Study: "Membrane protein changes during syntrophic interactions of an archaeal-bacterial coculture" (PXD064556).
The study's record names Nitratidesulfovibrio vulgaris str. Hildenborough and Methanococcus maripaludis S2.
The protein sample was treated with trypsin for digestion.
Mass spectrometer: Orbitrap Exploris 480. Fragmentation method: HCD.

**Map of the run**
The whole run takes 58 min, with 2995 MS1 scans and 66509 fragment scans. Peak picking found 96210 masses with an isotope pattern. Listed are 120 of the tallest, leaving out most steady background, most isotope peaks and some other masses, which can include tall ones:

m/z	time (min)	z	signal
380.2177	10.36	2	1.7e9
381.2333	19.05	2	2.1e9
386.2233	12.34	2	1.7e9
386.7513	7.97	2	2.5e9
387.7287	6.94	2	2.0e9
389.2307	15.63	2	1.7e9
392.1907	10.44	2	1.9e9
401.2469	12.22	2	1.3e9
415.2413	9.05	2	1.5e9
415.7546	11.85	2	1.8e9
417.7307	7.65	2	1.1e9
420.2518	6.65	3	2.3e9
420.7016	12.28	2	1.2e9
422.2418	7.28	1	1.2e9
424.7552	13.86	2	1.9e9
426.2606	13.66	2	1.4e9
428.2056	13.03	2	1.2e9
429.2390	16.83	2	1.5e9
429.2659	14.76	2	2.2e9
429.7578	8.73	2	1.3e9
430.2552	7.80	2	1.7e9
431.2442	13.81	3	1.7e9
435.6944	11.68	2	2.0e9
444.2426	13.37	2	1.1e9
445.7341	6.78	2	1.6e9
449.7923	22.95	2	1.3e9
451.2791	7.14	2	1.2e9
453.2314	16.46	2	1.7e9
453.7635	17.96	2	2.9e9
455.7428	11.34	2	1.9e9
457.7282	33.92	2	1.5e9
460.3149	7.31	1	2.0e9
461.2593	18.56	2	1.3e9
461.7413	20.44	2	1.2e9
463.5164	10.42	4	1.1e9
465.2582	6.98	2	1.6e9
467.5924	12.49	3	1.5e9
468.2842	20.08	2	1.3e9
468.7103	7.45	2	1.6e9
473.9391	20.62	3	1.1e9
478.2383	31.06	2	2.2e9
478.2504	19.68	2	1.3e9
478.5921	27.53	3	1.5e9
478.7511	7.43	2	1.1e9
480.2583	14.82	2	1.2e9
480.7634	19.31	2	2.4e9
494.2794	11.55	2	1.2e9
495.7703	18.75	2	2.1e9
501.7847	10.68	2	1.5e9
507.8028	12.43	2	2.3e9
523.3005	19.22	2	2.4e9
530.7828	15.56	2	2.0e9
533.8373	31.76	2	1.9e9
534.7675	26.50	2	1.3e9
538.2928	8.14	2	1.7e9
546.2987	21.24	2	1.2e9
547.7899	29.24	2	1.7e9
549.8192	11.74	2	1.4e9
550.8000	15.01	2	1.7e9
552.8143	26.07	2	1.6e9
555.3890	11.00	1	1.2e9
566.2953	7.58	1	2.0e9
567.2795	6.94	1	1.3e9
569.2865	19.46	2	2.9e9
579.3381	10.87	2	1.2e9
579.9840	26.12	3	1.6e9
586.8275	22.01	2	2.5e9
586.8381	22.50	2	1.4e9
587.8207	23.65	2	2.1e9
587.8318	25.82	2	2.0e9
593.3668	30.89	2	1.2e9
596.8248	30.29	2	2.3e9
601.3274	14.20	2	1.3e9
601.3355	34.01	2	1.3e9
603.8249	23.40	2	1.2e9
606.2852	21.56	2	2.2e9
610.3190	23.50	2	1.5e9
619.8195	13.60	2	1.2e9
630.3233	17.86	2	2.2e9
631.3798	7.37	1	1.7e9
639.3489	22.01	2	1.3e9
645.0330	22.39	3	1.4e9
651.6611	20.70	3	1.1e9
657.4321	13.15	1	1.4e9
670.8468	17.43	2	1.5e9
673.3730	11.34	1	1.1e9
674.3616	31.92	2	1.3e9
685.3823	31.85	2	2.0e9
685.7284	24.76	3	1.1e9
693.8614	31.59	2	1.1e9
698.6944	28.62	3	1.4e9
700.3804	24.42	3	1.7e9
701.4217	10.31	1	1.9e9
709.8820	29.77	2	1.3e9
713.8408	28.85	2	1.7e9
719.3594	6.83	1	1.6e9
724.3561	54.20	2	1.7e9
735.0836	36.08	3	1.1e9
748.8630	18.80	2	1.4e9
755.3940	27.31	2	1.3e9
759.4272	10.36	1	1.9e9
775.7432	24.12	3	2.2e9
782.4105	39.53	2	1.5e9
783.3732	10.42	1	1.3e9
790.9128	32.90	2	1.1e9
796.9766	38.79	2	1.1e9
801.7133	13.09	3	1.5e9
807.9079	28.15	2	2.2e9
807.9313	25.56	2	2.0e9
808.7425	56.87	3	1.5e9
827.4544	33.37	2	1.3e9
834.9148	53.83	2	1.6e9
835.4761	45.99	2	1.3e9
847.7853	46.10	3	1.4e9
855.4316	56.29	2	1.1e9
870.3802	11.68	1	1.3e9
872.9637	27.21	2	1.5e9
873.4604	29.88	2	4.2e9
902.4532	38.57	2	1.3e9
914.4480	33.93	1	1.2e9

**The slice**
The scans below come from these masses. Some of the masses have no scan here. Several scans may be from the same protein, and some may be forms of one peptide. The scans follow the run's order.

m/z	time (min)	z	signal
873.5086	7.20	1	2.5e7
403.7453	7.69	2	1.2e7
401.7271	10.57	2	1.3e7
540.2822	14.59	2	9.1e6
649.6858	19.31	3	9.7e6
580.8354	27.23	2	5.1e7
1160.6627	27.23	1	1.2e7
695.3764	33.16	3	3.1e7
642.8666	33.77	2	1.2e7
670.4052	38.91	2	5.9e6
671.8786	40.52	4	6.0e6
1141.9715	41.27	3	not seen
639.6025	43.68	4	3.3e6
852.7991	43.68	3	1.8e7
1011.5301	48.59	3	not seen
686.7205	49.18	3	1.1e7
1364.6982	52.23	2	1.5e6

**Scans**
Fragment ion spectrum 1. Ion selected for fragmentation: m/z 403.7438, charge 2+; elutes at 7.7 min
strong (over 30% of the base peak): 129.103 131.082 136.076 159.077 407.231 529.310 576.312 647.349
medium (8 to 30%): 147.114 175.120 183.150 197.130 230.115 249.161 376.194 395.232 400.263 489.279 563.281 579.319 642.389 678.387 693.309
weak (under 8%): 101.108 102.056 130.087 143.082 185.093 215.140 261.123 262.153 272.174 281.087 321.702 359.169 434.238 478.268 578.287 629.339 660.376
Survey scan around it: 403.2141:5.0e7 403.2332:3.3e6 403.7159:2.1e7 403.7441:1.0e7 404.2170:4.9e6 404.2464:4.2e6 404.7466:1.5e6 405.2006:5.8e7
Best match: KVTAPYK - 99%
Ion assignments: 101.108 -> a1 | 129.103 -> y1-H2O | 130.087 -> y1-NH3 | 136.076 -> immonium Y | 147.114 -> y1 | 249.161 -> b5(2+) | 395.232 -> parent-NH3(2+) | 400.263 -> b4 | 407.231 -> y3 | 478.268 -> y4 | 579.319 -> y5 | 660.376 -> b6 | 678.387 -> y6

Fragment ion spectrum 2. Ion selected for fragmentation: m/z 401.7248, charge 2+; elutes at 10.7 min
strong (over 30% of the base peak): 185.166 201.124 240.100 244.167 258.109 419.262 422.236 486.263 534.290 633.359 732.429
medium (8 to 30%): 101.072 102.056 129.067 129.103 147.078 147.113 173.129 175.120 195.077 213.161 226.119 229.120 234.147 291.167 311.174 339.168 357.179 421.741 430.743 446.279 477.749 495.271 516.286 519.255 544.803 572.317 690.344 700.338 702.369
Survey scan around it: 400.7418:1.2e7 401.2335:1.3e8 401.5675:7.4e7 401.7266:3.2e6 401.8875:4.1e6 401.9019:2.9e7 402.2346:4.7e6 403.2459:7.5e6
Best match: no peptide assigned
Seems to contain ions of: LVEQVVDKGSK (3+, m/z 401.23): 147.113 -> y1 | 213.161 -> b2 | 234.147 -> y2 | 291.167 -> y3 | 419.262 -> y4 | 534.290 -> y5 | 633.359 -> y6 | 732.429 -> y7

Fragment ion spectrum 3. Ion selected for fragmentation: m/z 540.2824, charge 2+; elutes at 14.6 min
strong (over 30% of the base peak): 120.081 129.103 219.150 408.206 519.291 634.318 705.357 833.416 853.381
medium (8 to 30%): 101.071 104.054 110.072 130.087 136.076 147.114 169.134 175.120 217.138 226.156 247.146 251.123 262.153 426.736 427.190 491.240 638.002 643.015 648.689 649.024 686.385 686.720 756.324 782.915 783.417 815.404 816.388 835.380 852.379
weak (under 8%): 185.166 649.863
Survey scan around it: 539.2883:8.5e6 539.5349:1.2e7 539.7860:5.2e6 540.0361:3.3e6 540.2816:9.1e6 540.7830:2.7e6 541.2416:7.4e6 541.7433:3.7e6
Best match: FVQADGSLSR - 99%
Ion assignments: 101.071 -> immonium Q | 120.081 -> immonium F | 175.120 -> y1 | 219.150 -> a2 | 247.146 -> b2 | 262.153 -> y2 | 408.206 -> y8-H2O(2+) | 519.291 -> y5 | 634.318 -> y6 | 705.357 -> y7 | 815.404 -> y8-H2O | 816.388 -> y8-NH3 | 833.416 -> y8

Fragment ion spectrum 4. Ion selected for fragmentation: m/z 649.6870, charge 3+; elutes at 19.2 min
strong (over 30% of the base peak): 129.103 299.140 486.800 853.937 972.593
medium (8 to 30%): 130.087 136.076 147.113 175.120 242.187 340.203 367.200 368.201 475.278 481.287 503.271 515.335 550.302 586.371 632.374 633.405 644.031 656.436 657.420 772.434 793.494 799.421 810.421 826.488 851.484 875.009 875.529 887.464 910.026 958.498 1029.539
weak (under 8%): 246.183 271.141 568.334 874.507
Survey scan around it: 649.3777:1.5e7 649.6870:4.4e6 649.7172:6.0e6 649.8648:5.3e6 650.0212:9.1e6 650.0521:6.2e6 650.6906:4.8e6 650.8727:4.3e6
Best match: no peptide assigned
Seems to contain ions of: VGNAADDAAGLAVR (2+, m/z 650.34): 175.120 -> y1 | 271.141 -> b3 | 586.371 -> y6 | 772.434 -> y8 | 887.464 -> y9 | 958.498 -> y10 | 1029.539 -> y11

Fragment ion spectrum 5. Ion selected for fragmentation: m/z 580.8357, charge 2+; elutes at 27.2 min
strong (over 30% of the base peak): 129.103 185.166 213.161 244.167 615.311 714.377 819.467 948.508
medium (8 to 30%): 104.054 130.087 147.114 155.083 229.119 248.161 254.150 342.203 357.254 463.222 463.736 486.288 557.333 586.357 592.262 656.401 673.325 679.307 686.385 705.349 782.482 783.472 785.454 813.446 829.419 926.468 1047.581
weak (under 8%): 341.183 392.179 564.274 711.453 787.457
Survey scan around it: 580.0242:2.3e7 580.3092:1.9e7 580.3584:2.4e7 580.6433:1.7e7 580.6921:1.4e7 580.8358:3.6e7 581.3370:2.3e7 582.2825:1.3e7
Best match: IVEYVAELPK - 99%
Ion assignments: 129.103 -> y1-H2O | 130.087 -> y1-NH3 | 147.114 -> y1 | 185.166 -> a2 | 213.161 -> b2 | 229.119 -> internal VE | 244.167 -> y2 | 342.203 -> b3 | 357.254 -> y3 | 463.222 -> internal EYVA | 557.333 -> y5 | 656.401 -> y6 | 819.467 -> y7 | 948.508 -> y8 | 1047.581 -> y9
Probably co-isolated: LRSEEVVPGVFYDTK (3+, m/z 580.31): 248.161 -> y2 | 615.311 -> b5 | 673.325 -> y5 | 714.377 -> b6 | 813.446 -> b7 | 829.419 -> y7 | 926.468 -> y8

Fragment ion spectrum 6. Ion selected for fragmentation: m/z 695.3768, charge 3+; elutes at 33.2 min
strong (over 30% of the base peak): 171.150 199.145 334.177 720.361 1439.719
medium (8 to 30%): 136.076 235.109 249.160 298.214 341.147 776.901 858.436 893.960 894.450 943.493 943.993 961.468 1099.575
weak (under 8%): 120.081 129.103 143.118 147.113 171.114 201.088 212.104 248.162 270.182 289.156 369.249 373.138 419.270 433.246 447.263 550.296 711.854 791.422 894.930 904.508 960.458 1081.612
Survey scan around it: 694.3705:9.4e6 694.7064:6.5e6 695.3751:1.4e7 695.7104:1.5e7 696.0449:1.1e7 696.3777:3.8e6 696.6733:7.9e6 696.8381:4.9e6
Best match: IGVVSPAEGQFQPEILAEAK isolated at M+1 - 35%
Ion assignments: 120.081 -> immonium F | 129.103 -> y1-H2O | 143.118 -> a2 | 147.113 -> y1 | 171.114 -> b2 | 270.182 -> b3 | 369.249 -> b4 | 1439.719 -> b14

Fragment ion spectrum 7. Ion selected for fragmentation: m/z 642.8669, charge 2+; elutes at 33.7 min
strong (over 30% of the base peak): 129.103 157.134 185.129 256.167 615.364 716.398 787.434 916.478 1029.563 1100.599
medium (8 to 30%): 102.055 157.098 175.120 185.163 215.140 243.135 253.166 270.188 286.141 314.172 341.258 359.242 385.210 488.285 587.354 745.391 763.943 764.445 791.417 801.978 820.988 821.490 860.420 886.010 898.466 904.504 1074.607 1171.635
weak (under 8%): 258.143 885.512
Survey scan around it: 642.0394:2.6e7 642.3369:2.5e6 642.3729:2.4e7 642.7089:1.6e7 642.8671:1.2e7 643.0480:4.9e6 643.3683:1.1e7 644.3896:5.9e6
Best match: IAALEAEVEALR - 99%
Ion assignments: 102.055 -> immonium E | 157.134 -> a2 | 175.120 -> y1 | 185.129 -> b2 | 215.140 -> internal LE-CO | 243.135 -> internal LE | 256.167 -> b3 | 314.172 -> internal ALE | 359.242 -> y3 | 385.210 -> internal AALE | 488.285 -> y4 | 587.354 -> y5 | 716.398 -> y6 | 787.434 -> y7 | 898.466 -> y8-H2O | 916.478 -> y8 | 1029.563 -> y9 | 1100.599 -> y10 | 1171.635 -> y11

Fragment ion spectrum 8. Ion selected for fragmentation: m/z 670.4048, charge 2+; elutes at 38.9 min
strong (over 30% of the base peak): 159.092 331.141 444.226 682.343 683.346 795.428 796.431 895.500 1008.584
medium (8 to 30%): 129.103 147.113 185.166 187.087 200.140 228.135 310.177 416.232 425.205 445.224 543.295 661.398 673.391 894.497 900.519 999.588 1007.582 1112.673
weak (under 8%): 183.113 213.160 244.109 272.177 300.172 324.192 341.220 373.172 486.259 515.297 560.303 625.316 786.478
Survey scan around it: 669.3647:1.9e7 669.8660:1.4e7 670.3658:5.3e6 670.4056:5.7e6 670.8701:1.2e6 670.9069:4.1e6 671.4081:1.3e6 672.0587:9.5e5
Best match: QVLVNLLDNAIK - 99%
Ion assignments: 129.103 -> y1-H2O | 147.113 -> y1 | 200.140 -> a2 | 228.135 -> b2 | 324.192 -> b3-NH3 | 341.220 -> b3 | 560.303 -> y5 | 661.398 -> parent-H2O(2+) | 673.391 -> y6 | 786.478 -> y7 | 900.519 -> y8 | 999.588 -> y9 | 1112.673 -> y10
Probably co-isolated: SGWLVIGSLDYK (2+, m/z 669.36): 310.177 -> y2 | 331.141 -> b3 | 425.205 -> y3 | 444.226 -> b4 | 543.295 -> b5 | 682.343 -> y6 | 795.428 -> y7 | 894.497 -> y8 | 1007.582 -> y9

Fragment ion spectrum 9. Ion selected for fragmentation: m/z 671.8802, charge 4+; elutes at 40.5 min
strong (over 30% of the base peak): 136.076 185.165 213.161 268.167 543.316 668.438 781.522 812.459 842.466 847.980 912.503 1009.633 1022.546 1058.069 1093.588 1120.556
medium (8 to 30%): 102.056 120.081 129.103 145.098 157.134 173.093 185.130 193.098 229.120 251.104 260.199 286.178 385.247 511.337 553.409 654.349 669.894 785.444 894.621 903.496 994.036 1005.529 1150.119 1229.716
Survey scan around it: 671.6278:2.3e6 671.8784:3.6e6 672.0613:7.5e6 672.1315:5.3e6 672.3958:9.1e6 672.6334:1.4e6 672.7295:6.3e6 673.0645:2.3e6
Best match: ATIVLAAGYEAGEVLTKELQDHVKK isolated at M+1 - 99%
Ion assignments: 102.056 -> immonium E | 129.103 -> y1-H2O | 136.076 -> immonium Y | 145.098 -> a2 | 157.134 -> internal LA-CO | 173.093 -> b2 | 185.130 -> internal LA | 185.165 -> internal IV-CO | 213.161 -> internal IV | 229.120 -> internal EV | 268.167 -> b3-H2O | 286.178 -> b3 | 385.247 -> b4 | 511.337 -> y4 | 669.894 -> y11(2+) | 812.459 -> y14(2+) | 847.980 -> y15(2+) | 903.496 -> y16-H2O(2+) | 912.503 -> y16(2+) | 994.036 -> y17(2+) | 1022.546 -> y18(2+) | 1058.069 -> y19(2+) | 1093.588 -> y20(2+) | 1150.119 -> y21(2+)

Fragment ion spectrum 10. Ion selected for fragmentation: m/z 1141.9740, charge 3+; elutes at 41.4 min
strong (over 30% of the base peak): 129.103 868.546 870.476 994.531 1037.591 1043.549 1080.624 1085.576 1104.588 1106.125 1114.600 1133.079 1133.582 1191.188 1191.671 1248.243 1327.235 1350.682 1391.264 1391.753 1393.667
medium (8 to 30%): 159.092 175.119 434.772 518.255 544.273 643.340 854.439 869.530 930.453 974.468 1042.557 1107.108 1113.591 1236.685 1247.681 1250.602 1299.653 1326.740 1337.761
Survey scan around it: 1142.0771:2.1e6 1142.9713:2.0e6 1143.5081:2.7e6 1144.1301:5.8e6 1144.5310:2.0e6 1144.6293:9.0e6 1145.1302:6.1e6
Best match: IGPFEVESALVAHPAVVEAAVTGVPDPLRGQAVK - 90%
Ion assignments: 129.103 -> y1-H2O | 434.772 -> y8(2+) | 544.273 -> b5 | 643.340 -> b6 | 868.546 -> y8 | 930.453 -> b9 | 994.531 -> b20(2+) | 1037.591 -> y21(2+) | 1043.549 -> b10 | 1080.624 -> y10 | 1085.576 -> b22-H2O(2+) | 1106.125 -> y22(2+) | 1191.188 -> y24(2+) | 1236.685 -> y12 | 1326.740 -> y27(2+) | 1327.235 -> y27(2+) 13C | 1337.761 -> y13 | 1350.682 -> b13 | 1391.264 -> y28(2+)

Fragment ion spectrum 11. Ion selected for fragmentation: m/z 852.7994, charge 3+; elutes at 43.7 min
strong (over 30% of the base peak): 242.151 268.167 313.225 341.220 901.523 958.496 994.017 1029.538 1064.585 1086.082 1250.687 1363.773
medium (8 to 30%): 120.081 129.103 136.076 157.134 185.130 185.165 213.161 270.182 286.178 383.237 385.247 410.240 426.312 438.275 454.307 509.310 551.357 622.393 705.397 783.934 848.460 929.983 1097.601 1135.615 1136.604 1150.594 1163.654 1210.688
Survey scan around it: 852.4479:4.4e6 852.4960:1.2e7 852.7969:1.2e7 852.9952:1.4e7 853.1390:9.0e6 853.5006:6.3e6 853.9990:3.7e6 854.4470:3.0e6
Best match: ATIVLAAGYEAGEVLTKELQDHVK isolated at M+1 - 90%
Ion assignments: 129.103 -> y1-H2O | 136.076 -> immonium Y | 268.167 -> b3-H2O | 286.178 -> b3 | 383.237 -> y3 | 385.247 -> b4 | 551.357 -> b6-H2O | 622.393 -> b7-H2O | 783.934 -> y14(2+) | 848.460 -> y15(2+) | 929.983 -> y16(2+) | 958.496 -> y17(2+) | 994.017 -> y18(2+) | 1029.538 -> y19(2+) | 1086.082 -> y20(2+) | 1097.601 -> y9 | 1135.615 -> y21(2+) | 1210.688 -> y10

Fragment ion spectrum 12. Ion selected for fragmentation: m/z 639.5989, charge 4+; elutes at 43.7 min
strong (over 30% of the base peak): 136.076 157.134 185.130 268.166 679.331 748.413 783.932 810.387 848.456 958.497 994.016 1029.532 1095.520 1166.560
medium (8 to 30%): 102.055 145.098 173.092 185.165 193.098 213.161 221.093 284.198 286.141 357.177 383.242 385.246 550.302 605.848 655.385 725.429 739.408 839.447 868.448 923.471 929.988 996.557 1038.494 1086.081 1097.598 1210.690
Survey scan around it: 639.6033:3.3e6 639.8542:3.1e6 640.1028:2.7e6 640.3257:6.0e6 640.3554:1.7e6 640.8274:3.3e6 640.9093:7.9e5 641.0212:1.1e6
Best match: ATIVLAAGYEAGEVLTKELQDHVK - 99%
Ion assignments: 102.055 -> immonium E | 136.076 -> immonium Y | 145.098 -> a2 | 173.092 -> b2 | 185.165 -> internal IV-CO | 193.098 -> internal GY-CO | 213.161 -> internal IV | 221.093 -> internal GY | 268.166 -> b3-H2O | 284.198 -> internal VLA | 286.141 -> internal GEV | 383.242 -> y3 | 385.246 -> b4 | 605.848 -> y10(2+) | 655.385 -> y11(2+) | 739.408 -> y6 | 748.413 -> y13(2+) | 783.932 -> y14(2+) | 839.447 -> y15-H2O(2+) | 848.456 -> y15(2+) | 868.448 -> y7 | 929.988 -> y16(2+) | 958.497 -> y17(2+) | 994.016 -> y18(2+) | 996.557 -> y8 | 1029.532 -> y19(2+) | 1086.081 -> y20(2+) | 1097.598 -> y9 | 1210.690 -> y10
Probably co-isolated: LAGDLMEDLFR (2+, m/z 640.32): 185.130 -> b2 | 357.177 -> b4 | 550.302 -> y4 | 810.387 -> y6 | 923.471 -> y7 | 1038.494 -> y8 | 1095.520 -> y9 | 1166.560 -> y10

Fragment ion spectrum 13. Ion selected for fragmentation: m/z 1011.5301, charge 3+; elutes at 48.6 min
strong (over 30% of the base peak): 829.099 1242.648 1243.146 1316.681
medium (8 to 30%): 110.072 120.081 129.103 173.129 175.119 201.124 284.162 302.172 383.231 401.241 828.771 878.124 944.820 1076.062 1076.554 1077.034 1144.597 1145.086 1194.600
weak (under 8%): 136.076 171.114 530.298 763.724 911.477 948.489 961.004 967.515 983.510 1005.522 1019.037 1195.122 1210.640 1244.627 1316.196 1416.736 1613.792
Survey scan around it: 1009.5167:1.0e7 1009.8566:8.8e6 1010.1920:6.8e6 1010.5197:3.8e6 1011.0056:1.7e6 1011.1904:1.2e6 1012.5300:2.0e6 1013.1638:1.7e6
Best match: SITVFPVHN[+0.9840]AAGEVVMVAEYVRDVTATR - 85%
Ion assignments: 110.072 -> immonium H | 120.081 -> immonium F | 136.076 -> immonium Y | 171.114 -> internal VA | 173.129 -> a2 | 175.119 -> y1 | 201.124 -> b2 | 284.162 -> b3-H2O | 302.172 -> b3 | 383.231 -> b4-H2O | 401.241 -> b4 | 530.298 -> b5-H2O | 944.820 -> y26(3+) | 983.510 -> y18(2+) | 1005.522 -> parent-H2O(3+) | 1019.037 -> y19(2+) | 1076.554 -> y20(2+) | 1145.086 -> y21(2+) | 1194.600 -> y22(2+) | 1243.146 -> y23(2+) | 1316.681 -> y24(2+) | 1416.736 -> y26(2+)

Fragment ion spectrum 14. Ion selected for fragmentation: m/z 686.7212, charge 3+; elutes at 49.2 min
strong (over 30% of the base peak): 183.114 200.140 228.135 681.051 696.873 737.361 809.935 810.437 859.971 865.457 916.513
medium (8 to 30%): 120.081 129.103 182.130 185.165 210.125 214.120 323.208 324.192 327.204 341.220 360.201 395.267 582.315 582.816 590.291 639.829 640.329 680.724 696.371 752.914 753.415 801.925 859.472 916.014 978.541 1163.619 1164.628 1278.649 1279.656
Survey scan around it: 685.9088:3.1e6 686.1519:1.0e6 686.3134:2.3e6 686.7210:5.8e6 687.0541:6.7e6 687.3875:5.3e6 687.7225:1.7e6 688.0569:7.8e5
Compared with scan 8, this peptide measures about 718.35 Da heavier. The peaks in common include that scan's b2 and b3. Moved by the same mass: that scan's y1 to 865.457 (y7 here), y5 to 1278.649 (y11 here).
Best match: QVLVNLLDNAIKFTEQGR - 99%
Ion assignments: 120.081 -> immonium F | 200.140 -> a2 | 210.125 -> b2-H2O | 214.120 -> internal VN | 228.135 -> b2 | 323.208 -> b3-H2O | 324.192 -> b3-NH3 | 327.204 -> internal LVN | 341.220 -> b3 | 360.201 -> y3 | 582.315 -> y10(2+) | 582.816 -> y10(2+) 13C | 590.291 -> y5 | 639.829 -> y11(2+) | 640.329 -> y11(2+) 13C | 681.051 -> parent-NH3(3+) | 696.371 -> y12(2+) | 696.873 -> y12(2+) 13C | 737.361 -> y6 | 752.914 -> y13(2+) | 809.935 -> y14(2+) | 859.472 -> y15(2+) | 865.457 -> y7 | 916.014 -> y16(2+) | 978.541 -> y8 | 1163.619 -> y10 | 1164.628 -> y10 13C | 1278.649 -> y11 | 1279.656 -> y11 13C

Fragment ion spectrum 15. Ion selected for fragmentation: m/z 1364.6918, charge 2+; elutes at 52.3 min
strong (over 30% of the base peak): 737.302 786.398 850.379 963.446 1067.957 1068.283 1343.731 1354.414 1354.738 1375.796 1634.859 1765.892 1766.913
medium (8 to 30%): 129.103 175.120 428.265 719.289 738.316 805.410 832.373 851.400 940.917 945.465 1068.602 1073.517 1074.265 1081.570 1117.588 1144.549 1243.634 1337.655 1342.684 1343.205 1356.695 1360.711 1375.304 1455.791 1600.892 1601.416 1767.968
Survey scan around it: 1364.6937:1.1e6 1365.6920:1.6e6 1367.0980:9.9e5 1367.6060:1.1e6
Best match: IDDYTELLMPDDLLSGNSILAYTR - 90%
Ion assignments: 175.120 -> y1 | 719.289 -> b6-H2O | 737.302 -> b6 | 832.373 -> b7-H2O | 850.379 -> b7 | 945.465 -> b8-H2O | 1081.570 -> y10 | 1634.859 -> y15 | 1765.892 -> y16
Probably co-isolated: NMITGAAQMDGAIIVVAATDGPMPQTR (2+, m/z 1365.20): 786.398 -> y7 | 1073.517 -> y10 | 1144.549 -> y11 | 1342.684 -> y13

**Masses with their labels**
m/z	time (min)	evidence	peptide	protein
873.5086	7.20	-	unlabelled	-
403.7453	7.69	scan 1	KVTAPYK	AMP-binding protein (Q729U8)
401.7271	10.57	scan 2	unlabelled	-
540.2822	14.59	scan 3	FVQADGSLSR	Sensory/regulatory protein RpfC (A0A0H3AAB0)
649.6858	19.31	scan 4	unlabelled	-
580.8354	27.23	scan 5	IVEYVAELPK	AMP-binding protein (Q729U8)
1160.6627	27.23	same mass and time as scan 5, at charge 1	IVEYVAELPK	AMP-binding protein (Q729U8)
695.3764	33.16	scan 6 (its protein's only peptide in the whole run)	IGVVSPAEGQFQPEILAEAK isolated at M+1 (only a guess)	site-specific DNA-methyltransferase (adenine-specific) (Q72AH3), if the peptide is right (rests on one peptide)
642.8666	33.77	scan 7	IAALEAEVEALR	Sensory/regulatory protein RpfC (A0A0H3AAB0)
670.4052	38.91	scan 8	QVLVNLLDNAIK	Sensory/regulatory protein RpfC (A0A0H3AAB0)
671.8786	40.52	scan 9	ATIVLAAGYEAGEVLTKELQDHVKK isolated at M+1	AMP-binding protein (Q729U8)
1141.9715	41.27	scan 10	IGPFEVESALVAHPAVVEAAVTGVPDPLRGQAVK	AMP-binding protein (Q729U8)
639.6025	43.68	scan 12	ATIVLAAGYEAGEVLTKELQDHVK	AMP-binding protein (Q729U8)
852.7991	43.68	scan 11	ATIVLAAGYEAGEVLTKELQDHVK isolated at M+1	AMP-binding protein (Q729U8)
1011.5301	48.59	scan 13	SITVFPVHN[+0.9840]AAGEVVMVAEYVRDVTATR	Sensory/regulatory protein RpfC (A0A0H3AAB0)
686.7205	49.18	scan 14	QVLVNLLDNAIKFTEQGR	Sensory/regulatory protein RpfC (A0A0H3AAB0)
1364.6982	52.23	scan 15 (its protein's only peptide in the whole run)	IDDYTELLMPDDLLSGNSILAYTR	site-specific DNA-methyltransferase (adenine-specific) (Q72AH3) (rests on one peptide)

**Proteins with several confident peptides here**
- Scans 1, 5, 9, 10, 11 and 12: 5 peptides of AMP-binding protein (DVU_2250, Q729U8, Nitratidesulfovibrio vulgaris). These scans cover residues 454-518 and 522-531 of its 551 residues.
- Scans 3, 7, 8, 13 and 14: 5 peptides of Sensory/regulatory protein RpfC (Dvul_2265, A0A0H3AAB0, Nitratidesulfovibrio vulgaris). These scans cover residues 19-30, 120-147, 285-302 and 348-357 of its 559 residues.